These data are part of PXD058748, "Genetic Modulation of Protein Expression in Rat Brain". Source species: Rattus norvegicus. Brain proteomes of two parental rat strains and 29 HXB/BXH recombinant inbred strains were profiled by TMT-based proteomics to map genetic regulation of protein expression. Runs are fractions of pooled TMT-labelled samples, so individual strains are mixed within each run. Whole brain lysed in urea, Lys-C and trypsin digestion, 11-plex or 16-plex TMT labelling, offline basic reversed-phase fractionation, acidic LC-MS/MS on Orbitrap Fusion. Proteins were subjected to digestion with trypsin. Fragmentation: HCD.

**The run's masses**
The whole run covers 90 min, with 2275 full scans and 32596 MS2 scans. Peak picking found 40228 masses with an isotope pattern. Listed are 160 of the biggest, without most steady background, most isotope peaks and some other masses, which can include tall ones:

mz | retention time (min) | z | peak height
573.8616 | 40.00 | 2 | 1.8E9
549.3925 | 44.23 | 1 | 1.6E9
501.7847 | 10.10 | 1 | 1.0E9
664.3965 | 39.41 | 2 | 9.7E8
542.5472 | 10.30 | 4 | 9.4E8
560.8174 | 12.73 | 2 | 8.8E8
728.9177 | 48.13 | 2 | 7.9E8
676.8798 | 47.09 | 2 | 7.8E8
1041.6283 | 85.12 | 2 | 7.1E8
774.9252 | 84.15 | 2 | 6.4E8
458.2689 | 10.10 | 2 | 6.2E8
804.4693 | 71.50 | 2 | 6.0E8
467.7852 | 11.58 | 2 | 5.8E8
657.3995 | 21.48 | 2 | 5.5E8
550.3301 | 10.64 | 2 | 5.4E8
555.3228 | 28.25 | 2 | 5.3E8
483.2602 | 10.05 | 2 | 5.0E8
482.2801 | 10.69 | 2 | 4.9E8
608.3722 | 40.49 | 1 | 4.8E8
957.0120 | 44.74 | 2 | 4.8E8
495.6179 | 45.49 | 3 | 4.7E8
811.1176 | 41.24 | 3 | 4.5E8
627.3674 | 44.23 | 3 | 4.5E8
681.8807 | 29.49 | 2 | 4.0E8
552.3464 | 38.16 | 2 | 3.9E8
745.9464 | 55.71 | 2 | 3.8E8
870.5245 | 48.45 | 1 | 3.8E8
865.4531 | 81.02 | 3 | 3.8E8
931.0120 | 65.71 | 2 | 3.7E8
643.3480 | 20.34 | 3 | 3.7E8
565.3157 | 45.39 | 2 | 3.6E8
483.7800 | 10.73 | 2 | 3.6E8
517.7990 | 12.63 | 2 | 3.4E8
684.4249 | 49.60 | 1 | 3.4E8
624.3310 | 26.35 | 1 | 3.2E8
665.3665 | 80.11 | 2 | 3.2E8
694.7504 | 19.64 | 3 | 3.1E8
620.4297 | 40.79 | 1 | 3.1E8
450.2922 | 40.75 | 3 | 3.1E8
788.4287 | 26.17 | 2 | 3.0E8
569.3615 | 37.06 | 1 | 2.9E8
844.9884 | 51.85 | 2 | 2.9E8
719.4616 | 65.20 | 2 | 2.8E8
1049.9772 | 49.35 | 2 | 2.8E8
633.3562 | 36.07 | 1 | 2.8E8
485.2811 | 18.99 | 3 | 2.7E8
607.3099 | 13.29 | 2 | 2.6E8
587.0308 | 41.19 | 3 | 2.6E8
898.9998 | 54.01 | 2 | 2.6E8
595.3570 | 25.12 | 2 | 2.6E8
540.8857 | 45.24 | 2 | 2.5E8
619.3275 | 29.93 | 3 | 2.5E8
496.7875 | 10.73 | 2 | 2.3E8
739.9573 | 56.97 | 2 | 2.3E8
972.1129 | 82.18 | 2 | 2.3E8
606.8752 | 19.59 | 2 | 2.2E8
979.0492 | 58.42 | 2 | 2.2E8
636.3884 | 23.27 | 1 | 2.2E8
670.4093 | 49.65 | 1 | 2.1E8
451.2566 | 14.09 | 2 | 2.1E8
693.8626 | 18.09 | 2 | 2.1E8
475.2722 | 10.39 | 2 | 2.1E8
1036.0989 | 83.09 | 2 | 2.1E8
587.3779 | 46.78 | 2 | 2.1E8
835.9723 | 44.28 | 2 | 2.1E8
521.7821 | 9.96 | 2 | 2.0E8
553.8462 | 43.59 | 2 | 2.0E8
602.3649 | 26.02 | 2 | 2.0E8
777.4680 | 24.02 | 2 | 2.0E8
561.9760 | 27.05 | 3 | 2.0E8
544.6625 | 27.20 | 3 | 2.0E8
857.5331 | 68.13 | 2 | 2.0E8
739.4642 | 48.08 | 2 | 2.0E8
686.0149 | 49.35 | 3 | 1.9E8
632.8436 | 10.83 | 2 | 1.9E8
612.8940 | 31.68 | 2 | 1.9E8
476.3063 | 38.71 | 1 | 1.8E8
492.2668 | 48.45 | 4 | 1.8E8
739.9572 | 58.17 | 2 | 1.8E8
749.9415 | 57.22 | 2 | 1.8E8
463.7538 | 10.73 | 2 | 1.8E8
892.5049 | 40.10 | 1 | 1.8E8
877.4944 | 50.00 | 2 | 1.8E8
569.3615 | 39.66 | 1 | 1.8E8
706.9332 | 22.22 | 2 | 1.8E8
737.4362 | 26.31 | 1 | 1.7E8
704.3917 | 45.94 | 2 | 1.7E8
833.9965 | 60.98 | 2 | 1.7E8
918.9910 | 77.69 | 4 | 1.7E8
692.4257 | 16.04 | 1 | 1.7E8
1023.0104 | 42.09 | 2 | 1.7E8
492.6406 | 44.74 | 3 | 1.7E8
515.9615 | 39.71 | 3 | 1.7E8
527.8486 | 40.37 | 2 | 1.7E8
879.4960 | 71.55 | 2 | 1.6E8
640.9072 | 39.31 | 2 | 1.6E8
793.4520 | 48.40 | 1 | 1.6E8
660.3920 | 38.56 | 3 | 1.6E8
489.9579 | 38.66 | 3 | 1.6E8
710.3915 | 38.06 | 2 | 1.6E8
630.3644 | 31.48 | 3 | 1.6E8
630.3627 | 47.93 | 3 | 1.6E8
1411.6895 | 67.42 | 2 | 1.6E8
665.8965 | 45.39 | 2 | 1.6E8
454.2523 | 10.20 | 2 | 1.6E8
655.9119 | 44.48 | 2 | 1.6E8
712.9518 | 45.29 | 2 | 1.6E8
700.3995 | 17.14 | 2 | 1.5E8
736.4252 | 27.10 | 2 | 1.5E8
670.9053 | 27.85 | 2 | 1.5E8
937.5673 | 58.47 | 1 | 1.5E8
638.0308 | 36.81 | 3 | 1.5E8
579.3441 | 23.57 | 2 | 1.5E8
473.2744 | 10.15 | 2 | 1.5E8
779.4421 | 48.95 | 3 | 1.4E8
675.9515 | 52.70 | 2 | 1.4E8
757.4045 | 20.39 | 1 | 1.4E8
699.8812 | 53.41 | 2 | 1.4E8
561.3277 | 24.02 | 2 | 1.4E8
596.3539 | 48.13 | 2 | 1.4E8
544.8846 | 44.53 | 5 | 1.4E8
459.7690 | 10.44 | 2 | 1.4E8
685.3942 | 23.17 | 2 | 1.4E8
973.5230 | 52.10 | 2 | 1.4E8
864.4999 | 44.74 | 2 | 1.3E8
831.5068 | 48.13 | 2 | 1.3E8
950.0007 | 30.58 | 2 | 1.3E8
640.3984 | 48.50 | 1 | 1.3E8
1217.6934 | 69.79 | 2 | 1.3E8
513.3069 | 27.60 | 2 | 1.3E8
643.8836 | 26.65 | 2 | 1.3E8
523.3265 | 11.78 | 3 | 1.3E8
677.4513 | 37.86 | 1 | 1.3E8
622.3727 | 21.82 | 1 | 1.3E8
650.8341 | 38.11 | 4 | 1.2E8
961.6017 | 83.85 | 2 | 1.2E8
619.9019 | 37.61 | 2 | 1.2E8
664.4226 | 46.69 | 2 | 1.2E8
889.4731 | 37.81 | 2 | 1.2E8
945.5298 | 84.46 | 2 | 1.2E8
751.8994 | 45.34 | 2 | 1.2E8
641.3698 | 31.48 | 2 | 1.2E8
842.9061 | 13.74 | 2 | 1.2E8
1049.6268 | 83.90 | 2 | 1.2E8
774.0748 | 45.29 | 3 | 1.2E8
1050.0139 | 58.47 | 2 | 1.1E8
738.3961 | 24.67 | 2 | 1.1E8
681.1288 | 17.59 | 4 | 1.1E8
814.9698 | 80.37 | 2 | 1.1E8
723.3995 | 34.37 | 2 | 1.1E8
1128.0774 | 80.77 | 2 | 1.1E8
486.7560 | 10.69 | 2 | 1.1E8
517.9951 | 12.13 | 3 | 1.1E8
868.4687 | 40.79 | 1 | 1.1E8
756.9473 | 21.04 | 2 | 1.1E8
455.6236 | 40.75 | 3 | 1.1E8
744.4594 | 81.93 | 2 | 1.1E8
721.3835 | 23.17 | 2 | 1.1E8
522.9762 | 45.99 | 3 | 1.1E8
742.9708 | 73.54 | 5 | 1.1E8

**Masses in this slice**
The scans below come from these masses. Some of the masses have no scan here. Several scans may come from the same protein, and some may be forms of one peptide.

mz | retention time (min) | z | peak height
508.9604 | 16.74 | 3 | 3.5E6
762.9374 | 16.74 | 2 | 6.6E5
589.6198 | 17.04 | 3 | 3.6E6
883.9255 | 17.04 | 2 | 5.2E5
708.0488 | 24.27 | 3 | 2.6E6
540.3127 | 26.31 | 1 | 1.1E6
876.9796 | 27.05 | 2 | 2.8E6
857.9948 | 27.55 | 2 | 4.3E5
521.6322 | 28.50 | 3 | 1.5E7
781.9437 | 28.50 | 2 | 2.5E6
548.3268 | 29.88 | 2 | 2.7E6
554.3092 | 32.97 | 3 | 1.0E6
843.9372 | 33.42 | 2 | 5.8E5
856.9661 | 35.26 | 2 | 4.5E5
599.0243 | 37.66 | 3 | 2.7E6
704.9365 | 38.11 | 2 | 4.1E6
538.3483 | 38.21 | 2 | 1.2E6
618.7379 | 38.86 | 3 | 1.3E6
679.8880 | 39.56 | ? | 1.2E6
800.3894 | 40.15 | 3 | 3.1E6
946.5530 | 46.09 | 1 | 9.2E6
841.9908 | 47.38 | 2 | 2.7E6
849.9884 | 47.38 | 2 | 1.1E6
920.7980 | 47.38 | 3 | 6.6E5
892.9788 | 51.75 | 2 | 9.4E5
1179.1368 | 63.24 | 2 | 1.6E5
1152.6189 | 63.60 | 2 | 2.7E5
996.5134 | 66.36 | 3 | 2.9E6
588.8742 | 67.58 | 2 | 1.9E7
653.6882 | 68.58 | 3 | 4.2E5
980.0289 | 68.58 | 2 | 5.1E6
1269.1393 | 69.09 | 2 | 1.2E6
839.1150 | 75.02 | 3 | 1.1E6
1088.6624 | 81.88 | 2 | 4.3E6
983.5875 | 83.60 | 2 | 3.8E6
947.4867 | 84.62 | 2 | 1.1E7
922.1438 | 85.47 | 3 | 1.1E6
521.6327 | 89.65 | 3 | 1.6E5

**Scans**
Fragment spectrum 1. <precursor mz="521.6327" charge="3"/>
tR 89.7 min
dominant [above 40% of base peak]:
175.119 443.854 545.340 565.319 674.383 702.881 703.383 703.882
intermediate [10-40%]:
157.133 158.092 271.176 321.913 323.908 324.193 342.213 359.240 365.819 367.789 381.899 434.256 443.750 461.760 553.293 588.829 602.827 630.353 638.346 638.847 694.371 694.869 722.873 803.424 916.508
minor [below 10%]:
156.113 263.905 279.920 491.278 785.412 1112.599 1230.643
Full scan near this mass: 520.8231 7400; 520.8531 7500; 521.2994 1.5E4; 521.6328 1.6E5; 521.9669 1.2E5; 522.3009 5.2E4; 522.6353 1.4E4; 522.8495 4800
Candidate: (tmtpro)-EGRLEESVALR
Match probability: 99%
Protein: Protein phosphatase 3 catalytic subunit alpha (Ppp3ca, P63329)
Identified fragments: 158.092 [y1-NH3], 175.119 [y1], 271.176 [y2-NH3], 324.193 [b3 2+], 342.213 [y3-NH3], 359.240 [y3], 434.256 [b1], 491.278 [b2], 545.340 [y5], 553.293 [b7 2+], 565.319 [y10 2+], 602.827 [b8 2+], 630.353 [b3-NH3], 638.346 [b9 2+], 638.847 [b9 2+ isotope], 674.383 [y6], 785.412 [y7-H2O], 803.424 [y7], 916.508 [y8], 1112.599 [y10-NH3]

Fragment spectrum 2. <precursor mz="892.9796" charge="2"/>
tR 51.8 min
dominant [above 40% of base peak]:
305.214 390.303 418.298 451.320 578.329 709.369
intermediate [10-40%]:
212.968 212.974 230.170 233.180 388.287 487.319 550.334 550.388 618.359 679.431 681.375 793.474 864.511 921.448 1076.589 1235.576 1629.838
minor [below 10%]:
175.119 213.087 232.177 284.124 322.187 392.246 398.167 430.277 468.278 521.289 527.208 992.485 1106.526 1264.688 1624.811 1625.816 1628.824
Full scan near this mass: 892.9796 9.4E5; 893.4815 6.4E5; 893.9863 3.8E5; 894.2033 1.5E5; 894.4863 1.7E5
Candidate: (tmtpro)-LC(cam)MPDANEVK(tmtpro)
Match probability: 99%
Protein: Inositol polyphosphate 5-phosphatase OCRL (Ocrl, D3ZGS3)
Identified fragments: 213.087 [int. PD], 284.124 [int. PDA], 305.214 [tag ion], 390.303 [a1], 398.167 [int. PDAN], 418.298 [b1], 451.320 [y1], 527.208 [int. PDANE], 550.334 [a2], 550.388 [y2], 578.329 [b2], 679.431 [y3], 681.375 [a3], 709.369 [b3], 793.474 [y4], 864.511 [y5], 921.448 [b5], 992.485 [b6], 1076.589 [y7], 1106.526 [b7], 1235.576 [b8]

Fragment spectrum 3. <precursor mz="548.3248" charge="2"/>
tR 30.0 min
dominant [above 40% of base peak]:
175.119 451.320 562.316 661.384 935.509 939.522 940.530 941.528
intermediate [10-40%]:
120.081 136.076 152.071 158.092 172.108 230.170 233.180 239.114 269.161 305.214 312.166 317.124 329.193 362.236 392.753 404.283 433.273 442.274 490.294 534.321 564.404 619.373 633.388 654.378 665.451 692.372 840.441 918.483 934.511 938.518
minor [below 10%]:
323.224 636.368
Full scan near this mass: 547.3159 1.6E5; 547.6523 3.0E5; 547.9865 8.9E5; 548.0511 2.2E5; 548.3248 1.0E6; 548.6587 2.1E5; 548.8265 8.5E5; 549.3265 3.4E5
Candidate: (tmtpro)-VYSLPGR
Match probability: 45%
Runners-up: (tmtpro)-VYSIPGR (confidence 45%)
The sequence fits with Ile and with Leu.
Protein: Elongation factor Tu, mitochondrial (Tufm, P85834)
Identified fragments, assuming the first: 136.076 [Y immonium], 158.092 [y1-NH3], 175.119 [y1], 305.214 [tag ion], 312.166 [y3-NH3], 329.193 [y3], 404.283 [b1], 442.274 [y4], 636.368 [b3-H2O], 654.378 [b3], 692.372 [y6]

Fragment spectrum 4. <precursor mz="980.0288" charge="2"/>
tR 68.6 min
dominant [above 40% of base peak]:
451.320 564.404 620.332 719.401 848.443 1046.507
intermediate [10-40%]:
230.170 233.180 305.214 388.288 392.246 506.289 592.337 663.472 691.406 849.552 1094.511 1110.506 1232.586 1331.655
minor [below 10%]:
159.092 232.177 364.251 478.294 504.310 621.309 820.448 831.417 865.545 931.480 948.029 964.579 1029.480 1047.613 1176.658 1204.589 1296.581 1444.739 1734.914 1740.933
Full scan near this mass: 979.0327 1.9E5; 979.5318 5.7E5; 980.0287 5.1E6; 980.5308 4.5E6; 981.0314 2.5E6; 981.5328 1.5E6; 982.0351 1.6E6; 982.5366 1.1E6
Candidate: (tmtpro)-SNNVEM(ox)DWVLK(tmtpro)
Match probability: 99%
Protein: Heterogeneous nuclear ribonucleoprotein H (Hnrnph1, Q8VHV7)
Identified fragments: 159.092 [W immonium], 305.214 [tag ion], 364.251 [a1], 392.246 [b1], 451.320 [y1], 478.294 [a2], 506.289 [b2], 564.404 [y2], 592.337 [a3], 620.332 [b3], 663.472 [y3], 691.406 [a4], 719.401 [b4], 820.448 [a5], 831.417 [b5-NH3], 848.443 [b5], 849.552 [y4], 931.480 [b6-CH4SO], 948.029 [precursor-CH4SO 2+], 964.579 [y5], 1046.507 [b7-CH4SO], 1047.613 [y6-CH4SO], 1110.506 [b7], 1176.658 [y7-CH4SO], 1232.586 [b8-CH4SO], 1296.581 [b8], 1331.655 [b9-CH4SO], 1444.739 [b10-CH4SO]

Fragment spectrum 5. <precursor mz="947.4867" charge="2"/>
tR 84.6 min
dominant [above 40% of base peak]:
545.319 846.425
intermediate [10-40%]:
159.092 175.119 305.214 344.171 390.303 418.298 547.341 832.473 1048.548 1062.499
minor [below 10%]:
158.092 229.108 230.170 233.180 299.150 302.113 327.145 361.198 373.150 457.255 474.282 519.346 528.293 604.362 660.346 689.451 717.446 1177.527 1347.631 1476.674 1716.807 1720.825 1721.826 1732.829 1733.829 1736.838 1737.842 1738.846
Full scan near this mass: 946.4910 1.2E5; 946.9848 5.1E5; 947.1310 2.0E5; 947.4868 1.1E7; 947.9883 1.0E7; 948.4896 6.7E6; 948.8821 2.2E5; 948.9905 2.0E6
Candidate: (tmtpro)-LEGLDTDWDALWR
Match probability: 99%
Protein: Spectrin beta chain (Sptb, A0A8I6AWM3)
Identified fragments: 158.092 [y1-NH3], 159.092 [W immonium], 175.119 [y1], 302.113 [int. DW], 305.214 [tag ion], 344.171 [y2-NH3], 361.198 [y2], 373.150 [int. WDA], 390.303 [a1], 418.298 [b1], 457.255 [y3-NH3], 474.282 [y3], 519.346 [a2], 528.293 [y4-NH3], 545.319 [y4], 547.341 [b2], 604.362 [b3], 660.346 [y5], 689.451 [a4], 717.446 [b4], 832.473 [b5], 846.425 [y6], 1048.548 [b7], 1062.499 [y8], 1177.527 [y9], 1347.631 [y11], 1476.674 [y12]

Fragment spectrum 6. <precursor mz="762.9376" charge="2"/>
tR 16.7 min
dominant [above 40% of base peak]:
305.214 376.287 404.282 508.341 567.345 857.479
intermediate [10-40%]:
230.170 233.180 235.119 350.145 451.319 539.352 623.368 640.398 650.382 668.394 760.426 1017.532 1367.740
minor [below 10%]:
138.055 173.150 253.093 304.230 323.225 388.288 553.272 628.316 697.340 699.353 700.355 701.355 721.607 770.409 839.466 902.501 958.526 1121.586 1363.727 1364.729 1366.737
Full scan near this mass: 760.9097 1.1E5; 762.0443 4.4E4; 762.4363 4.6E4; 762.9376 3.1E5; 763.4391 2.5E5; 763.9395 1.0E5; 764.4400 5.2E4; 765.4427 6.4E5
Candidate: (tmtpro)-VYTPHDGK(tmtpro)
Match probability: 99%
Protein: Spectrin beta chain (Sptb, A0A8I6AWM3)
Identified fragments: 235.119 [int. PH], 253.093 [int. HD], 305.214 [tag ion], 350.145 [int. PHD], 376.287 [a1], 404.282 [b1], 451.319 [y1], 508.341 [y2], 539.352 [a2], 567.345 [b2], 623.368 [y3], 640.398 [a3], 650.382 [b3-H2O], 668.394 [b3], 760.426 [y4], 839.466 [y5-H2O], 857.479 [y5], 902.501 [b5], 958.526 [y6], 1017.532 [b6], 1121.586 [y7]

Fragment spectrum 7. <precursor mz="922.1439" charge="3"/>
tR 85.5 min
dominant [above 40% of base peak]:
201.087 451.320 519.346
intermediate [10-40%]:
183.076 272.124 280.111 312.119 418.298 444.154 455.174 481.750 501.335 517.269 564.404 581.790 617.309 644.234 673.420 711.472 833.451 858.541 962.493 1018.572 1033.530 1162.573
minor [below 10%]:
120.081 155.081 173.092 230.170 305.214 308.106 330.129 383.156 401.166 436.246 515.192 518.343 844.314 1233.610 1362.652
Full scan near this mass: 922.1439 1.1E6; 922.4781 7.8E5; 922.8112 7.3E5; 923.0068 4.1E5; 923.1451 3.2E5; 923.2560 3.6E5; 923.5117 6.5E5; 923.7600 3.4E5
Candidate: (tmtpro)-LTPGC(cam)EAEAEAEAIC(cam)FFIK(tmtpro)
Match probability: 99%
Protein: Fatty acid synthase (Fasn, P12785)
Identified fragments: 120.081 [F immonium], 155.081 [int. PG], 173.092 [int. EA-CO], 183.076 [int. EA-H2O], 201.087 [int. EA], 272.124 [int. AEA], 280.111 [int. C(cam)F-CO], 305.214 [tag ion], 308.106 [int. C(cam)F], 312.119 [int. EAE-H2O], 330.129 [int. EAE], 401.166 [int. EAEA], 418.298 [b1], 444.154 [int. PGC(cam)E], 451.320 [y1], 455.174 [int. C(cam)FF], 501.335 [b2-H2O], 515.192 [int. PGC(cam)EA], 519.346 [b2], 564.404 [y2], 644.234 [int. PGC(cam)EAE], 673.420 [b4], 711.472 [y3], 833.451 [b5], 858.541 [y4], 962.493 [b6], 1018.572 [y5], 1033.530 [b7], 1162.573 [b8], 1233.610 [b9], 1362.652 [b10]

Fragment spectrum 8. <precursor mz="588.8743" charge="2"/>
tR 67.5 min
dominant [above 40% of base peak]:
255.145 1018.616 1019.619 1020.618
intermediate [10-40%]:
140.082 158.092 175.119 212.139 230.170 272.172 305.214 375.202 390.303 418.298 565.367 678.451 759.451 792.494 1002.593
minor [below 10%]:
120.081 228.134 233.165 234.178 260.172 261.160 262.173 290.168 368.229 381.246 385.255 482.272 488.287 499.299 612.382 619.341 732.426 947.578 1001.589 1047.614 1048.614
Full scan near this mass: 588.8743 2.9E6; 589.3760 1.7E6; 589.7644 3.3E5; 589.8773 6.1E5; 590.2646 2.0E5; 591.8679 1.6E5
Candidate: (tmtpro)-IFINLPR
Match probability: 99%
Protein: Thioredoxin-like protein 1 (Txnl1, Q920J4)
Identified fragments: 120.081 [F immonium], 158.092 [y1-NH3], 175.119 [y1], 228.134 [int. IN], 233.165 [int. FI-CO], 255.145 [y2-NH3], 261.160 [int. FI], 272.172 [y2], 305.214 [tag ion], 368.229 [y3-NH3], 375.202 [int. FIN], 385.255 [y3], 390.303 [a1], 418.298 [b1], 482.272 [y4-NH3], 488.287 [int. FINL], 499.299 [y4], 565.367 [b2], 612.382 [y5], 678.451 [b3], 759.451 [y6], 792.494 [b4]

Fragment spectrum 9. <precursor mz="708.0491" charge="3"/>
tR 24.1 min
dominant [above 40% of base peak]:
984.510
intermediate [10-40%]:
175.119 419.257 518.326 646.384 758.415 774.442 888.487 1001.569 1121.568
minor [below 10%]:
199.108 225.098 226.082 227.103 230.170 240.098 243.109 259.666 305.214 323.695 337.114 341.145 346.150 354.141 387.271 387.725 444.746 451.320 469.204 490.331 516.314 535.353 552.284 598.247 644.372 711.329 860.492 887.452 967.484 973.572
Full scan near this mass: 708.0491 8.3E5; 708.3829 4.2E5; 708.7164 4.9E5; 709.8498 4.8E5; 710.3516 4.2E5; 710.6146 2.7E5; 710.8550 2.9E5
Candidate: (tmtpro)-NVQQNIHPENQELVR
Match probability: 99%
Protein: E3 ubiquitin-protein ligase RNF170 (Rnf170, A6IVZ0)
Identified fragments: 175.119 [y1], 199.108 [int. PE-CO], 227.103 [int. PE], 243.109 [int. QN], 305.214 [tag ion], 341.145 [int. PEN], 387.271 [y3], 419.257 [b1], 469.204 [int. PENQ], 490.331 [a2], 516.314 [y4], 518.326 [b2], 552.284 [y9-H2O 2+], 598.247 [int. PENQE], 644.372 [y5], 646.384 [b3], 711.329 [int. PENQEL], 758.415 [y6], 774.442 [b4], 860.492 [a5], 887.452 [y7], 888.487 [b5], 967.484 [y8-NH3], 973.572 [a6], 984.510 [y8], 1001.569 [b6], 1121.568 [y9]

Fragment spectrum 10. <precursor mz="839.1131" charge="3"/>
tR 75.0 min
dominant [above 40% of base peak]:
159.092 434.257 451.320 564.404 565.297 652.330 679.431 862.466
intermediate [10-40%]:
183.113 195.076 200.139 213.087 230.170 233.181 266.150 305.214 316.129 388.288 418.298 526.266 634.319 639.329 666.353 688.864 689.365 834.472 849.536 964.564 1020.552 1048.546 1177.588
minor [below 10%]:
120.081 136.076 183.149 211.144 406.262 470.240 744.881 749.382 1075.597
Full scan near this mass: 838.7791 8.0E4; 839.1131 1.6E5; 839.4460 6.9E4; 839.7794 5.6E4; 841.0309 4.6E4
Candidate: (tmtpro)-EMSPLWEM(ox)VQDGIDLK(tmtpro)
Match probability: 90%
Protein: Cysteine desulfurase (Nfs1, Q99P39)
Identified fragments: 159.092 [W immonium], 183.149 [int. PL-CO], 211.144 [int. PL], 305.214 [tag ion], 316.129 [int. WE], 406.262 [a1], 434.257 [b1], 451.320 [y1], 526.266 [int. PLWE], 564.404 [y2], 565.297 [b2], 634.319 [b3-H2O], 652.330 [b3], 679.431 [y3], 749.382 [b4], 834.472 [a5], 849.536 [y5], 862.466 [b5], 964.564 [y6], 1020.552 [a6], 1048.546 [b6], 1075.597 [y7-NH3], 1177.588 [b7]

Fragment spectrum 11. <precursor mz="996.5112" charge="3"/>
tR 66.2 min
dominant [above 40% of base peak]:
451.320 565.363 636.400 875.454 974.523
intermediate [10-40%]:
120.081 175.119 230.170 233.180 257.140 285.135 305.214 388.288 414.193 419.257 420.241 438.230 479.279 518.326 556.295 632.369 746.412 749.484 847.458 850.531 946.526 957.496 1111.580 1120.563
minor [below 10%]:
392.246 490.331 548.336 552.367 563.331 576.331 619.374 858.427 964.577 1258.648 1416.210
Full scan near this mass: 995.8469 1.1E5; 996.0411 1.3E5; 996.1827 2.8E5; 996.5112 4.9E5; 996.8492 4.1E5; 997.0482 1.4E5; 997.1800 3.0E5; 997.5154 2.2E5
Candidate: (tmtpro)-NVNNEVHFFENNNFNTIANK(tmtpro)
Match probability: 99%
Protein: Eukaryotic translation initiation factor 2A (Eif2a, D3ZUV3)
Identified fragments: 120.081 [F immonium], 257.140 [int. HF-CO], 285.135 [int. HF], 305.214 [tag ion], 419.257 [b1], 451.320 [y1], 490.331 [a2], 518.326 [b2], 548.336 [y2-NH3], 556.295 [b7 2+], 565.363 [y2], 619.374 [y3-NH3], 632.369 [b3], 636.400 [y3], 746.412 [b4], 749.484 [y4], 847.458 [a5], 850.531 [y5], 858.427 [b5-NH3], 875.454 [b5], 946.526 [a6], 957.496 [b6-NH3], 964.577 [y6], 974.523 [b6], 1111.580 [b7], 1258.648 [b8]

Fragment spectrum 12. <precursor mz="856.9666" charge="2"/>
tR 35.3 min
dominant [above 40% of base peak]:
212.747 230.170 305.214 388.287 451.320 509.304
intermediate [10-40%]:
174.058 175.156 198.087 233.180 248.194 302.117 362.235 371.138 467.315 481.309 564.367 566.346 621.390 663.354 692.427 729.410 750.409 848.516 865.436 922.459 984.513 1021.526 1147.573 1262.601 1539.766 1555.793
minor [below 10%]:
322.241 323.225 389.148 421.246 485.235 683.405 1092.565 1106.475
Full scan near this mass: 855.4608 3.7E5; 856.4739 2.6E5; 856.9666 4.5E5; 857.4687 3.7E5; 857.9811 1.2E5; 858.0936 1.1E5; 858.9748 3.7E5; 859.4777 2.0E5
Candidate: (ac)-MQSYK(tmtpro)YDK(tmtpro)
Match probability: 70%
Protein: Phospholipid phosphatase 3 (Plpp3, P97544), if the peptide is right
Identified fragments: 174.058 [b1], 302.117 [b2], 305.214 [tag ion], 371.138 [b3-H2O], 389.148 [b3], 451.320 [y1], 566.346 [y2], 683.405 [int. SYK(tmtpro)], 729.410 [y3], 984.513 [b5], 1147.573 [b6], 1262.601 [b7]

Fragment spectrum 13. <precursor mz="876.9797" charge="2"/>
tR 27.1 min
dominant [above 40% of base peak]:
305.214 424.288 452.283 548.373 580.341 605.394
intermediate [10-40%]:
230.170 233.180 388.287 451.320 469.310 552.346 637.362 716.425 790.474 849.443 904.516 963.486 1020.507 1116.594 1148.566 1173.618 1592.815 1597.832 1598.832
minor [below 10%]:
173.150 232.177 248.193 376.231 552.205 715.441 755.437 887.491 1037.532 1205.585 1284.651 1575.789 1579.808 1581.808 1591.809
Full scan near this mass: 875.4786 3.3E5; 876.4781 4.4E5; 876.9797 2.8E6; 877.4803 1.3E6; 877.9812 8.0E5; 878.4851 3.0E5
Candidate: (tmtpro)-FQGPDNGQGPK(tmtpro)
Match probability: 99%
Protein: Thioredoxin-like protein 1 (Txnl1, Q920J4)
Identified fragments: 305.214 [tag ion], 424.288 [a1], 451.320 [y1], 452.283 [b1], 548.373 [y2], 552.346 [a2], 580.341 [b2], 605.394 [y3], 637.362 [b3], 715.441 [y4-H2O], 716.425 [y4-NH3], 790.474 [y5], 849.443 [b5], 887.491 [y6-NH3], 904.516 [y6], 963.486 [b6], 1020.507 [b7], 1116.594 [y8], 1148.566 [b8], 1173.618 [y9], 1205.585 [b9]

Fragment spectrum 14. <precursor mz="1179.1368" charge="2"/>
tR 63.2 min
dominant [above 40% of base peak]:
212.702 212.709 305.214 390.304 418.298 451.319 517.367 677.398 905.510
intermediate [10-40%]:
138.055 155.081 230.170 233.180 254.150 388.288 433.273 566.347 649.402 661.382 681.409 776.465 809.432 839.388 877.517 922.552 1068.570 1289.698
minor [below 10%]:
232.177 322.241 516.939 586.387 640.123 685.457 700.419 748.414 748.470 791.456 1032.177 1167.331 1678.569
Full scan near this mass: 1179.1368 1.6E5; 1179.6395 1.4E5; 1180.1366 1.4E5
Candidate: (tmtpro)-LVC(cam)VEYPGVVQNEDK(tmtpro)
Match probability: 99%
Protein: General transcription factor 3C polypeptide 5 (Gtf3c5, A1L1K6)
Identified fragments: 155.081 [int. PG], 254.150 [int. PGV], 305.214 [tag ion], 390.304 [a1], 418.298 [b1], 451.319 [y1], 517.367 [b2], 566.347 [y2], 649.402 [a3], 677.398 [b3], 748.470 [a4], 776.465 [b4], 809.432 [y4], 877.517 [a5], 905.510 [b5], 1068.570 [b6], 1289.698 [y9]
Another precursor seems to contribute: (tmtpro)-QLDSSNSTIAILQTEK(tmtpro) (2+, m/z 1178.66): 661.382 [b3], 681.409 [y3], 748.414 [b4], 922.552 [y5]

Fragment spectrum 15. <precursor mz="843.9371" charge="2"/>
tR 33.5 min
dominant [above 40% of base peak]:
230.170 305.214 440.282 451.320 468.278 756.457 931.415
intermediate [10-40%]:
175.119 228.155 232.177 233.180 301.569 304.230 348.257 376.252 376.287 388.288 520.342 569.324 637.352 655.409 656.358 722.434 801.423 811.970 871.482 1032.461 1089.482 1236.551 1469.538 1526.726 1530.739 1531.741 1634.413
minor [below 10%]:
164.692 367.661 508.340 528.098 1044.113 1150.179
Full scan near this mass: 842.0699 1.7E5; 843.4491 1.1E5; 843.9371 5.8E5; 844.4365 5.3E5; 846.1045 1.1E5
Candidate: (tmtpro)-YTSC(cam)DTGFK(tmtpro)
Match probability: 99%
Protein: Cytosolic purine 5'-nucleotidase (Nt5c2, D3ZMY7)
Identified fragments: 305.214 [tag ion], 440.282 [a1], 451.320 [y1], 468.278 [b1], 569.324 [b2], 655.409 [y3], 656.358 [b3], 756.457 [y4], 871.482 [y5], 931.415 [b5], 1032.461 [b6], 1089.482 [b7], 1236.551 [b8]

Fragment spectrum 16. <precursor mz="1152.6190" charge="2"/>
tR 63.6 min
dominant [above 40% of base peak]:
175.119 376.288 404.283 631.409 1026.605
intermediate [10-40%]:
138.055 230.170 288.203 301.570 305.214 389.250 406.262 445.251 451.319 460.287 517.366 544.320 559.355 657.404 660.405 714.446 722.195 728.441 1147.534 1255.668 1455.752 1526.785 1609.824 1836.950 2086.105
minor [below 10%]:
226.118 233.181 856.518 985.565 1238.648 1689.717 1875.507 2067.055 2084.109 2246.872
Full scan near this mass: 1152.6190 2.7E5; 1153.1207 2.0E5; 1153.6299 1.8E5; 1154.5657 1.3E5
Candidate: (tmtpro)-VLNM(ox)AAENDANIAIVGNVR
Match probability: 99%
Protein: Neurexin-1 (Nrxn1, Q63372)
Identified fragments: 175.119 [y1], 305.214 [tag ion], 376.288 [a1], 404.283 [b1], 445.251 [y4], 517.366 [b2], 544.320 [y5], 631.409 [b3], 657.404 [y6], 714.446 [b4-CH4SO], 728.441 [y7], 856.518 [b6-CH4SO], 985.565 [b7-CH4SO], 1026.605 [y10], 1238.648 [y12-NH3], 1255.668 [y12], 1455.752 [y14], 1526.785 [y15], 1609.824 [y16-CH4SO], 1836.950 [y18-CH4SO]

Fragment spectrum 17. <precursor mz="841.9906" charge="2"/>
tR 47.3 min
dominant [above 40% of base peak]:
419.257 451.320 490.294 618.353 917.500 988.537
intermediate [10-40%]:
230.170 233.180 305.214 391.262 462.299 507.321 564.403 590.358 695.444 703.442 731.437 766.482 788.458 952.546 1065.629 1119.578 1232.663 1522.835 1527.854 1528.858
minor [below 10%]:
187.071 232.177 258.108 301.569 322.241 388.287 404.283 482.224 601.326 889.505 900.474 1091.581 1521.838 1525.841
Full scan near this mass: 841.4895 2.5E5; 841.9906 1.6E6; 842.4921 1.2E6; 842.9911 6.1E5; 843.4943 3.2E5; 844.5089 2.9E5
Candidate: (tmtpro)-NAQLGEAMIK(tmtpro)
Match probability: 99%
Protein: Pleckstrin homology domain-containing family D member 1 (Plekhd1, B1WBU8)
Identified fragments: 187.071 [int. GE], 258.108 [int. GEA], 305.214 [tag ion], 391.262 [a1], 419.257 [b1], 451.320 [y1], 462.299 [a2], 490.294 [b2], 564.403 [y2], 590.358 [a3], 601.326 [b3-NH3], 618.353 [b3], 695.444 [y3], 703.442 [a4], 731.437 [b4], 766.482 [y4], 788.458 [b5], 889.505 [a6], 900.474 [b6-NH3], 917.500 [b6], 952.546 [y6], 988.537 [b7], 1065.629 [y7], 1091.581 [a8], 1119.578 [b8], 1232.663 [b9]

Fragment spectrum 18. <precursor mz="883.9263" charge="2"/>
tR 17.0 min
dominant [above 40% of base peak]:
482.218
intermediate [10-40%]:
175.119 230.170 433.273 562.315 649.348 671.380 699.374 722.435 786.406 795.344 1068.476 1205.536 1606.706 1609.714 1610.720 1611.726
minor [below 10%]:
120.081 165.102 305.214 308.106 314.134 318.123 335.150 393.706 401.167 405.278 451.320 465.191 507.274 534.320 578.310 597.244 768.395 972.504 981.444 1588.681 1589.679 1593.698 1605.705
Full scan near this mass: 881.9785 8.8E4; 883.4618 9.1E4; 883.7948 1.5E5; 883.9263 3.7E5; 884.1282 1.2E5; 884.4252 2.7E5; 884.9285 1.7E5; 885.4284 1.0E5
Candidate: (tmtpro)-QEHSVSPTDFC(cam)R
Match probability: 99%
Protein: Mitochondrial Rho GTPase (Rhot1, A1L1L6)
Identified fragments: 120.081 [F immonium], 175.119 [y1], 305.214 [tag ion], 308.106 [int. FC(cam)], 314.134 [int. PTD], 318.123 [y2-NH3], 335.150 [y2], 401.167 [int. SPTD], 405.278 [a1], 433.273 [b1], 465.191 [y3-NH3], 482.218 [y3], 534.320 [a2], 562.315 [b2], 597.244 [y4], 671.380 [a3], 699.374 [b3], 768.395 [b4-H2O], 786.406 [b4], 795.344 [y6], 972.504 [b6], 981.444 [y8], 1068.476 [y9], 1205.536 [y10]

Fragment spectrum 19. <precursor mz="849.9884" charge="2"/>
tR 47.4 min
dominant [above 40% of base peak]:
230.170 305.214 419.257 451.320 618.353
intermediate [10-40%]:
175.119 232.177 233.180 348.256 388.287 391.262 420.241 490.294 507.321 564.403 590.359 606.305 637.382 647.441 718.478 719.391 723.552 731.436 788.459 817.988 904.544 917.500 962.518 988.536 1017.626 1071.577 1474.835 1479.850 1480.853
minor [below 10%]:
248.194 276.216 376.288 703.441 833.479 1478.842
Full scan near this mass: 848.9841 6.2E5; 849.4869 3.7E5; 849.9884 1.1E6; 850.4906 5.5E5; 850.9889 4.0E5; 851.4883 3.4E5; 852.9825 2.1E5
Relative to scan 17, this peptide measures about 16.00 Da heavier. Recurring here: that scan's b2, b3, b4, b5, b6, b7, y1 and y2.
Candidate: (tmtpro)-NAQLGEAM(ox)IK(tmtpro)
Match probability: 99%
Protein: Pleckstrin homology domain-containing family D member 1 (Plekhd1, B1WBU8)
Identified fragments: 305.214 [tag ion], 391.262 [a1], 419.257 [b1], 451.320 [y1], 490.294 [b2], 564.403 [y2], 590.359 [a3], 618.353 [b3], 647.441 [y3-CH4SO], 703.441 [a4], 718.478 [y4-CH4SO], 731.436 [b4], 788.459 [b5], 817.988 [precursor-CH4SO 2+], 904.544 [y6-CH4SO], 917.500 [b6], 988.536 [b7], 1017.626 [y7-CH4SO], 1071.577 [b8-CH4SO]

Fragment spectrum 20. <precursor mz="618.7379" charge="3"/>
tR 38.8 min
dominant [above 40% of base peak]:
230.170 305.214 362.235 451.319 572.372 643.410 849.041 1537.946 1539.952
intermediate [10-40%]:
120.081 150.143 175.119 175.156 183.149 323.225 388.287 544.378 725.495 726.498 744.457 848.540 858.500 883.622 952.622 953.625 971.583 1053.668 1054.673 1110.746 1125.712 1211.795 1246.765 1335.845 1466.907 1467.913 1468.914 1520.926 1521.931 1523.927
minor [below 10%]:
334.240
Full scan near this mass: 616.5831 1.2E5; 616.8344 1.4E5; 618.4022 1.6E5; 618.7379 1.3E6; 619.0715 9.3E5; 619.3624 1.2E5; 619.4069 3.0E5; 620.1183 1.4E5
Candidate: (tmtpro)-GPLATGGIK(tmtpro)K(tmtpro)
Match probability: 99%
Protein: Coiled-coil domain-containing protein 72 (Tma7b, A0ABK0LYW7)
Identified fragments: 305.214 [tag ion], 334.240 [a1], 362.235 [b1], 451.319 [y1], 544.378 [a3], 572.372 [b3], 643.410 [b4], 744.457 [b5], 858.500 [b7], 883.622 [y2], 971.583 [b8], 1110.746 [y5], 1211.795 [y6]

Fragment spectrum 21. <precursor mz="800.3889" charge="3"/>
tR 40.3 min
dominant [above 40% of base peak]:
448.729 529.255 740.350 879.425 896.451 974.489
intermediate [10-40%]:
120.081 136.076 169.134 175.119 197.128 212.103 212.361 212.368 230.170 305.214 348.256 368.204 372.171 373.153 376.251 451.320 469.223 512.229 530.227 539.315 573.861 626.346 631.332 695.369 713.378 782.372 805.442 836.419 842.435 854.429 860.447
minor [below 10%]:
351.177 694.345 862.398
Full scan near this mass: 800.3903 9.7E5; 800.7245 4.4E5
Candidate: (tmtpro)-AYSSFNPVMSDPNRPPC(cam)R
Match probability: 99%
Protein: Carboxypeptidase E (Cpe, P15087)
Identified fragments: 120.081 [F immonium], 136.076 [Y immonium], 169.134 [int. PV-CO], 175.119 [y1], 197.128 [int. PV], 212.103 [int. NP], 305.214 [tag ion], 348.256 [a1], 368.204 [int. PNR], 376.251 [b1], 448.729 [y7 2+], 512.229 [y4-NH3], 529.255 [y4], 530.227 [int. PVMSD], 539.315 [b2], 626.346 [b3], 695.369 [b4-H2O], 713.378 [b4], 782.372 [y6-NH3], 842.435 [b5-H2O], 860.447 [b5], 879.425 [y7-NH3], 896.451 [y7], 974.489 [b6]

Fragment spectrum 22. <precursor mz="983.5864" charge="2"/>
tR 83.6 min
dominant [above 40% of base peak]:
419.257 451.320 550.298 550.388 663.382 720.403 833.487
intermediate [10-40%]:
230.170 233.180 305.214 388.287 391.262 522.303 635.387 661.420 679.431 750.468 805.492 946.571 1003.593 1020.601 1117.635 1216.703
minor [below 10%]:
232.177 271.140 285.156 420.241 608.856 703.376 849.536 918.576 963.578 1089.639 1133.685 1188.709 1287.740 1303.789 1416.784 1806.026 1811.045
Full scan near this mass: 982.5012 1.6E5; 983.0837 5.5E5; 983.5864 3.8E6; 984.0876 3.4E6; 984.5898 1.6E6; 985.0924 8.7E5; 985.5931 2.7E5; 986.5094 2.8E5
Candidate: (tmtpro)-NMLGLLGNVAEVK(tmtpro)
Match probability: 99%
Protein: Zyg-11 related, cell cycle regulator (Zer1, A0ABK0LLN4)
Identified fragments: 271.140 [int. GNV], 285.156 [int. LGN], 305.214 [tag ion], 391.262 [a1], 419.257 [b1], 451.320 [y1], 522.303 [a2], 550.298 [b2], 550.388 [y2], 635.387 [a3], 661.420 [y3-H2O], 663.382 [b3], 679.431 [y3], 703.376 [b4-NH3], 720.403 [b4], 750.468 [y4], 805.492 [a5], 833.487 [b5], 849.536 [y5], 918.576 [a6], 946.571 [b6], 963.578 [y6], 1003.593 [b7], 1020.601 [y7], 1089.639 [a8], 1117.635 [b8], 1133.685 [y8], 1188.709 [a9], 1216.703 [b9], 1287.740 [b10], 1303.789 [y10], 1416.784 [b11]

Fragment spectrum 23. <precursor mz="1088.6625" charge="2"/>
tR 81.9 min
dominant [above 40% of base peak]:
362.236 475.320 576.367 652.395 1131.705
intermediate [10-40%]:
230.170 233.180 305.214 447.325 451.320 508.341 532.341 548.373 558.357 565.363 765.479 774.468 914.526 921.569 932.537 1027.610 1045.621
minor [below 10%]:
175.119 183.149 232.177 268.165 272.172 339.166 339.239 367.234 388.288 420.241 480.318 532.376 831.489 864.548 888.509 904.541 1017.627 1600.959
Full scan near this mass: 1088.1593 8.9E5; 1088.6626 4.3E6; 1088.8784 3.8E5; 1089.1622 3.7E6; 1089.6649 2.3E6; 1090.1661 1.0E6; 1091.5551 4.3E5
Candidate: (tmtpro)-GLTPTGTLPLGVLSGGK(tmtpro)
Match probability: 99%
Protein: a variant or close relative of Protein phosphatase 3 catalytic subunit alpha (Ppp3ca, P63329)
Identified fragments: 268.165 [int. PLG], 305.214 [tag ion], 362.236 [b1], 367.234 [int. PLGV], 447.325 [a2], 451.320 [y1], 475.320 [b2], 480.318 [int. PLGVL], 508.341 [y2], 548.373 [a3], 558.357 [b3-H2O], 565.363 [y3], 576.367 [b3], 652.395 [y4], 765.479 [y5], 774.468 [b5], 831.489 [b6], 864.548 [y6], 904.541 [y7-NH3], 914.526 [b7-H2O], 921.569 [y7], 932.537 [b7], 1017.627 [y8-NH3], 1027.610 [b8-H2O], 1045.621 [b8], 1131.705 [y9], 1600.959 [y14]

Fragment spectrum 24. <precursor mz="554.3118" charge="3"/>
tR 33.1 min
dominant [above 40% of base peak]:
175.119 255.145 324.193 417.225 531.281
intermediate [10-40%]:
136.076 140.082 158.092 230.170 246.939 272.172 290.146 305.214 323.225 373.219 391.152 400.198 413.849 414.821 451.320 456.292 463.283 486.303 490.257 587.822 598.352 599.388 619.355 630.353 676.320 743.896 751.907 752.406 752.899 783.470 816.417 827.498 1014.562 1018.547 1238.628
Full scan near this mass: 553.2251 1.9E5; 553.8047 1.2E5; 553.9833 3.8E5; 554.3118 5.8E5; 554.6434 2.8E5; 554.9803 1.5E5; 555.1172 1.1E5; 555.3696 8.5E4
Candidate: (tmtpro)-TGYPYRYPALR
Match probability: 90%
Protein: Adducin 1 (Add1, A0A8I6ALT1)
Identified fragments: 136.076 [Y immonium], 158.092 [y1-NH3], 175.119 [y1], 305.214 [tag ion], 417.225 [int. PYR], 456.292 [y4], 463.283 [b2], 598.352 [a3], 619.355 [y5], 743.896 [b10 2+], 1018.547 [y8-NH3], 1238.628 [y10-NH3]

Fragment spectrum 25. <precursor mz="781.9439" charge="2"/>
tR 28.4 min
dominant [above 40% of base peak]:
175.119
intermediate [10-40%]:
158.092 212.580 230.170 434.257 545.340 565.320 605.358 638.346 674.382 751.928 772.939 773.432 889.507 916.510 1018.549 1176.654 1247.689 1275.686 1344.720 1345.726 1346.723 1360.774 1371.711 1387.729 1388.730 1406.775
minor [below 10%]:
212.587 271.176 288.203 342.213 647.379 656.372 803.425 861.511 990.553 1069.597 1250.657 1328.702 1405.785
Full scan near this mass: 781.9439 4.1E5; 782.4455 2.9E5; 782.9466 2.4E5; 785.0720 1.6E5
The same neutral mass as scan 1, in a different charge state, but 61 min earlier. Shared peaks include scan 1's b1, b9 2+, y1, y5, y6, y7, y8 and y10 2+.
Candidate: (tmtpro)-EGRLEESVALR
Match probability: 99%
Protein: Protein phosphatase 3 catalytic subunit alpha (Ppp3ca, P63329)
Identified fragments: 158.092 [y1-NH3], 175.119 [y1], 271.176 [y2-NH3], 288.203 [y2], 342.213 [y3-NH3], 434.257 [b1], 545.340 [y5], 565.320 [y10 2+], 638.346 [b9 2+], 647.379 [b3], 656.372 [y6-H2O], 674.382 [y6], 772.939 [precursor-H2O 2+], 773.432 [precursor-NH3 2+], 803.425 [y7], 861.511 [a5], 889.507 [b5], 916.510 [y8], 990.553 [a6], 1018.549 [b6], 1247.689 [a9], 1275.686 [b9]

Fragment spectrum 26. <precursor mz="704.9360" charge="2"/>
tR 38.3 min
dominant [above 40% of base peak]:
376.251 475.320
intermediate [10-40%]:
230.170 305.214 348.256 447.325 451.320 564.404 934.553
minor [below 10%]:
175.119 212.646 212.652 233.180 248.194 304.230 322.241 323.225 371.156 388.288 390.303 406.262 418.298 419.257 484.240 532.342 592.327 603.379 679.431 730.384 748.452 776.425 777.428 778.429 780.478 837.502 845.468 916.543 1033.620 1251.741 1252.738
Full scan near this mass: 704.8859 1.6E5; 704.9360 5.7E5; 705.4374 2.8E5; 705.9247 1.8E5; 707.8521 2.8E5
Candidate: (tmtpro)-AVPGTDLK(tmtpro)
Match probability: 99%
Protein: DNA methyltransferase 1-associated protein 1 (Dmap1, F7FQE3)
Identified fragments: 305.214 [tag ion], 348.256 [a1], 371.156 [int. PGTD], 376.251 [b1], 419.257 [y5 2+], 447.325 [a2], 451.320 [y1], 475.320 [b2], 484.240 [int. PGTDL], 564.404 [y2], 679.431 [y3], 780.478 [y4], 837.502 [y5], 845.468 [b6], 916.543 [y6-H2O], 934.553 [y6], 1033.620 [y7]

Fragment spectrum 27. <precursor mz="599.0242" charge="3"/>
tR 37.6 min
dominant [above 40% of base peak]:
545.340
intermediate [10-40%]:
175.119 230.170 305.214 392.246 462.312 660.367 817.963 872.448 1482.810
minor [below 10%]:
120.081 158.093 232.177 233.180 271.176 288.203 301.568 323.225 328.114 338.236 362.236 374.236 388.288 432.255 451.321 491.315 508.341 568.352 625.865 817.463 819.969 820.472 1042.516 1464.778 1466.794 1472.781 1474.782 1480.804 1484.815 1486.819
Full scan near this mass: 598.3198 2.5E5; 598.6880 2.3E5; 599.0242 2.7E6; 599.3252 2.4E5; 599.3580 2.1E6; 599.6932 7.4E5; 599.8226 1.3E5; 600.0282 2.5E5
Candidate: (tmtpro)-SVK(tmtpro)PDDLGSLR
Match probability: 99%
Protein: Ras GTPase-activating protein 3 (Rasa3, Q9QYJ2)
Identified fragments: 158.093 [y1-NH3], 175.119 [y1], 271.176 [y2-NH3], 288.203 [y2], 305.214 [tag ion], 328.114 [int. PDD], 392.246 [b1], 432.255 [y4], 462.312 [b3 2+], 491.315 [b2], 545.340 [y5], 568.352 [b5 2+], 625.865 [b6 2+], 660.367 [y6], 872.448 [y8]

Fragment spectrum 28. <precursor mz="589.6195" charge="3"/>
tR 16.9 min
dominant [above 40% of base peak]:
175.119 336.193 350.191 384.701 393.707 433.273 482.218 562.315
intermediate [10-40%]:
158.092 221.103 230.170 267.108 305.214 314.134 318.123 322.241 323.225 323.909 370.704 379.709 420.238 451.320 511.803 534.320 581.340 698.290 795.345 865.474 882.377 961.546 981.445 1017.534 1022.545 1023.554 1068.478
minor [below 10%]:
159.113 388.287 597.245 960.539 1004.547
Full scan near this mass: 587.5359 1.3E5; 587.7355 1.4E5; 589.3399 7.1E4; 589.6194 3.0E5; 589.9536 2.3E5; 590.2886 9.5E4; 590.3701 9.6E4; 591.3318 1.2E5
The same neutral mass as scan 18, at another charge and at about the same time. Shared peaks include scan 18's b1, b2, y1, y3, y4, y6, y8 and y9.
Candidate: (tmtpro)-QEHSVSPTDFC(cam)R
Match probability: 99%
Protein: Mitochondrial Rho GTPase (Rhot1, A1L1L6)
Identified fragments: 158.092 [y1-NH3], 175.119 [y1], 267.108 [int. EH], 305.214 [tag ion], 314.134 [int. PTD], 318.123 [y2-NH3], 350.191 [b3 2+], 384.701 [b4-H2O 2+], 393.707 [b4 2+], 433.273 [b1], 482.218 [y3], 534.320 [a2], 562.315 [b2], 597.245 [y4], 698.290 [y5], 795.345 [y6], 882.377 [y7], 981.445 [y8], 1068.478 [y9]

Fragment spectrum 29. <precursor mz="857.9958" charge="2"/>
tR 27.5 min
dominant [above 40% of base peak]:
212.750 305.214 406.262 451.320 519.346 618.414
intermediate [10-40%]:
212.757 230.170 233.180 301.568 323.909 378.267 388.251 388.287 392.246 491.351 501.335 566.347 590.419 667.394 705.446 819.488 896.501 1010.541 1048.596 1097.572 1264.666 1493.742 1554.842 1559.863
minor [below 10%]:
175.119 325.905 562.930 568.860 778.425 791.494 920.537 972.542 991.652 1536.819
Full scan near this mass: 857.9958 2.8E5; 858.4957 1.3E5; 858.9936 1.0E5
Candidate: (tmtpro)-TLVSNTQTDK(tmtpro)
Match probability: 99%
Protein: Centromere protein C (Cenpc, E9PSW8)
Identified fragments: 305.214 [tag ion], 378.267 [a1], 406.262 [b1], 451.320 [y1], 491.351 [a2], 501.335 [b2-H2O], 519.346 [b2], 566.347 [y2], 590.419 [a3], 618.414 [b3], 667.394 [y3], 705.446 [b4], 778.425 [y4-NH3], 791.494 [a5], 819.488 [b5], 896.501 [y5], 920.537 [b6], 1010.541 [y6], 1048.596 [b7], 1097.572 [y7], 1264.666 [b9]

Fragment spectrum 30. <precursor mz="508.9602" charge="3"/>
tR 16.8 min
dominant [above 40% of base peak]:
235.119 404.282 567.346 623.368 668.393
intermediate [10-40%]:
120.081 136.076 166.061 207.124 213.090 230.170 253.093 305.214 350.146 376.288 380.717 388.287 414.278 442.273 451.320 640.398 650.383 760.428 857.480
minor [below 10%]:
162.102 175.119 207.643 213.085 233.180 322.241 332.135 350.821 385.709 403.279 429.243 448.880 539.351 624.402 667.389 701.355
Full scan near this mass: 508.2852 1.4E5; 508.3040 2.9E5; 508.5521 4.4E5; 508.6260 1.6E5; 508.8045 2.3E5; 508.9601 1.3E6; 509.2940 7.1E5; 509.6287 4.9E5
Same neutral mass as scan 6, at another charge and at about the same time. Recurring here: scan 6's b1, b2, b3, y1, y3, y4 and y5.
Candidate: (tmtpro)-VYTPHDGK(tmtpro)
Match probability: 99%
Protein: Spectrin beta chain (Sptb, A0A8I6AWM3)
Identified fragments: 136.076 [Y immonium], 207.124 [int. PH-CO], 235.119 [int. PH], 253.093 [int. HD], 305.214 [tag ion], 350.146 [int. PHD], 376.288 [a1], 380.717 [y4 2+], 404.282 [b1], 429.243 [y5 2+], 451.320 [y1], 539.351 [a2], 567.346 [b2], 623.368 [y3], 640.398 [a3], 650.383 [b3-H2O], 668.393 [b3], 760.428 [y4], 857.480 [y5]

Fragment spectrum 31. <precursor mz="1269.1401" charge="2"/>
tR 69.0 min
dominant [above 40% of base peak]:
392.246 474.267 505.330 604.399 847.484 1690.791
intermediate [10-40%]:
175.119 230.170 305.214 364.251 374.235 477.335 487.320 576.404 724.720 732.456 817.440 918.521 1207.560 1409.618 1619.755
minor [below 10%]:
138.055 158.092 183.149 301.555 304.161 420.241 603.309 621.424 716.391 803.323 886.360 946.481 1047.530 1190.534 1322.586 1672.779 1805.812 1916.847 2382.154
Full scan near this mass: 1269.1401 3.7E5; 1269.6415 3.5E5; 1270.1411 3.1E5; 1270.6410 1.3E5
Candidate: (tmtpro)-SLVQDAPLSDC(cam)TETIEGLER
Match probability: 99%
Protein: Adducin 1 (Add1, A0A8I6ALT1)
Identified fragments: 158.092 [y1-NH3], 175.119 [y1], 304.161 [y2], 305.214 [tag ion], 364.251 [a1], 392.246 [b1], 474.267 [y4], 477.335 [a2], 487.320 [b2-H2O], 505.330 [b2], 576.404 [a3], 603.309 [y5], 604.399 [b3], 716.391 [y6], 732.456 [b4], 817.440 [y7], 847.484 [b5], 918.521 [b6], 946.481 [y8], 1047.530 [y9], 1190.534 [y10-NH3], 1207.560 [y10], 1322.586 [y11], 1409.618 [y12], 1619.755 [y14], 1672.779 [y15-H2O], 1690.791 [y15], 1805.812 [y16], 1916.847 [y17-NH3]

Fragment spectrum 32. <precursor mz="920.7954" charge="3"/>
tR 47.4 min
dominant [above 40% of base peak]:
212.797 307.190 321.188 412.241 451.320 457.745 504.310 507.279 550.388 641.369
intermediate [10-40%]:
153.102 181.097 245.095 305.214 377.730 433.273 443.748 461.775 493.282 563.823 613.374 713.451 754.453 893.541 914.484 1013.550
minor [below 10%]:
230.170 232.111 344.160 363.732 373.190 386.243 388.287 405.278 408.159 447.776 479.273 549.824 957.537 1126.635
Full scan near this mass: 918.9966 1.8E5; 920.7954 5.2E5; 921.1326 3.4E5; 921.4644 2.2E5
Candidate: (tmtpro)-QAHLC(cam)VLASDC(cam)DEPM(ox)YVK(tmtpro)
Match probability: 98%
Protein: 40S ribosomal protein S12 (Rps12l11, A0ABK0M3X9)
Identified fragments: 245.095 [int. PM(ox)], 305.214 [tag ion], 321.188 [b3 2+], 373.190 [int. LC(cam)V], 377.730 [b4 2+], 405.278 [a1], 408.159 [int. PM(ox)Y], 433.273 [b1], 451.320 [y1], 457.745 [b5 2+], 479.273 [y5 2+], 504.310 [b2], 507.279 [b6 2+], 550.388 [y2], 563.823 [b7 2+], 613.374 [a3], 641.369 [b3], 713.451 [y3], 754.453 [b4], 893.541 [y5-CH4SO], 914.484 [b5], 957.537 [y5], 1013.550 [b6], 1126.635 [b7]

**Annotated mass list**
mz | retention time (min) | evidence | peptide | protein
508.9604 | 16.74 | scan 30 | (tmtpro)-VYTPHDGK(tmtpro) | Sptb
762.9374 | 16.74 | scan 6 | (tmtpro)-VYTPHDGK(tmtpro) | Sptb
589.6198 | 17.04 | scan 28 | (tmtpro)-QEHSVSPTDFC(cam)R | Rhot1
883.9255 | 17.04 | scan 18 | (tmtpro)-QEHSVSPTDFC(cam)R | Rhot1
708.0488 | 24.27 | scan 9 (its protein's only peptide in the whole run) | (tmtpro)-NVQQNIHPENQELVR | Rnf170 (rests on one peptide)
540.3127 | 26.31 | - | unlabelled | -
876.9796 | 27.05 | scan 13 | (tmtpro)-FQGPDNGQGPK(tmtpro) | Txnl1
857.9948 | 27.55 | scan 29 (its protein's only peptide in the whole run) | (tmtpro)-TLVSNTQTDK(tmtpro) | Cenpc (rests on one peptide)
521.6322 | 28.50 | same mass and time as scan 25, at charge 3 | (tmtpro)-EGRLEESVALR | Ppp3ca
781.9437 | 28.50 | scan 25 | (tmtpro)-EGRLEESVALR | Ppp3ca
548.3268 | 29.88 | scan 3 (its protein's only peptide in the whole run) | (tmtpro)-VYSLPGR (I or L uncertain) | Tufm (rests on one peptide)
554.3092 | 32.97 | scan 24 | (tmtpro)-TGYPYRYPALR | Add1
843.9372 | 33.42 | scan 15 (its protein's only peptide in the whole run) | (tmtpro)-YTSC(cam)DTGFK(tmtpro) | Nt5c2 (rests on one peptide)
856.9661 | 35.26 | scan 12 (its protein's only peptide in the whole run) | (ac)-MQSYK(tmtpro)YDK(tmtpro) (uncertain) | Plpp3, if the peptide is right (rests on one peptide)
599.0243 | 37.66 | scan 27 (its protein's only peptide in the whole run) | (tmtpro)-SVK(tmtpro)PDDLGSLR | Rasa3 (rests on one peptide)
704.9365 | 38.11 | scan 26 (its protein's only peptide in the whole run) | (tmtpro)-AVPGTDLK(tmtpro) | Dmap1 (rests on one peptide)
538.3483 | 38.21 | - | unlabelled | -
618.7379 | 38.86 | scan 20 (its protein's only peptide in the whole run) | (tmtpro)-GPLATGGIK(tmtpro)K(tmtpro) | Tma7b (rests on one peptide)
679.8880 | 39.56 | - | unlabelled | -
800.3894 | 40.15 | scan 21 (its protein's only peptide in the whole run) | (tmtpro)-AYSSFNPVMSDPNRPPC(cam)R | Cpe (rests on one peptide)
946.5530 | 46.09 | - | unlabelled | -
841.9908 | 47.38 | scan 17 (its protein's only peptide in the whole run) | (tmtpro)-NAQLGEAMIK(tmtpro) | Plekhd1 (rests on one peptide)
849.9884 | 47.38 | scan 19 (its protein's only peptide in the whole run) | (tmtpro)-NAQLGEAM(ox)IK(tmtpro) | Plekhd1 (rests on one peptide)
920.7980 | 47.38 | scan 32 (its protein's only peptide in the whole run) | (tmtpro)-QAHLC(cam)VLASDC(cam)DEPM(ox)YVK(tmtpro) | Rps12l11 (rests on one peptide)
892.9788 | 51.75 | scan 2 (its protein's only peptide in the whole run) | (tmtpro)-LC(cam)MPDANEVK(tmtpro) | Ocrl (rests on one peptide)
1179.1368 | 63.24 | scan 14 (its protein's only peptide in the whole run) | (tmtpro)-LVC(cam)VEYPGVVQNEDK(tmtpro) | Gtf3c5 (rests on one peptide)
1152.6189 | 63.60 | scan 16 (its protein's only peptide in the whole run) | (tmtpro)-VLNM(ox)AAENDANIAIVGNVR | Nrxn1 (rests on one peptide)
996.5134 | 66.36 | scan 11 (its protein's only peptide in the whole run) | (tmtpro)-NVNNEVHFFENNNFNTIANK(tmtpro) | Eif2a (rests on one peptide)
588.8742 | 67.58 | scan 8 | (tmtpro)-IFINLPR | Txnl1
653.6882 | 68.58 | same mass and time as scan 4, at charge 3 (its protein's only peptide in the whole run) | (tmtpro)-SNNVEM(ox)DWVLK(tmtpro) | Hnrnph1 (rests on one peptide)
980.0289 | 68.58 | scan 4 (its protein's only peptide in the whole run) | (tmtpro)-SNNVEM(ox)DWVLK(tmtpro) | Hnrnph1 (rests on one peptide)
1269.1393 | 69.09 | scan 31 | (tmtpro)-SLVQDAPLSDC(cam)TETIEGLER | Add1
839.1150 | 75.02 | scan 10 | (tmtpro)-EMSPLWEM(ox)VQDGIDLK(tmtpro) | Nfs1
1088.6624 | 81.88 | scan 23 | (tmtpro)-GLTPTGTLPLGVLSGGK(tmtpro) | a variant or close relative of Ppp3ca
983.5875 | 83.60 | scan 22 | (tmtpro)-NMLGLLGNVAEVK(tmtpro) | Zer1
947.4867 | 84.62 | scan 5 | (tmtpro)-LEGLDTDWDALWR | Sptb
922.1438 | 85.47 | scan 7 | (tmtpro)-LTPGC(cam)EAEAEAEAIC(cam)FFIK(tmtpro) | Fasn
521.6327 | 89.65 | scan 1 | (tmtpro)-EGRLEESVALR | Ppp3ca

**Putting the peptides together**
- Scans 1, 23 and 25: 2 peptides of Protein phosphatase 3 catalytic subunit alpha (Ppp3ca, P63329) or of its close relatives.
- Scans 5, 6 and 30: 2 peptides of Spectrin beta chain (Sptb, A0A8I6AWM3). These scans cover residues 380-387 and 1143-1155 of its 2329 residues.
- Scans 8 and 13: 2 peptides of Thioredoxin-like protein 1 (Txnl1, Q920J4). These scans cover residues 182-192 and 196-202 of its 289 residues.
- Scans 24 and 31: 2 peptides of Adducin 1 (Add1, A0A8I6ALT1). These scans cover residues 391-401 and 563-582 of its 797 residues.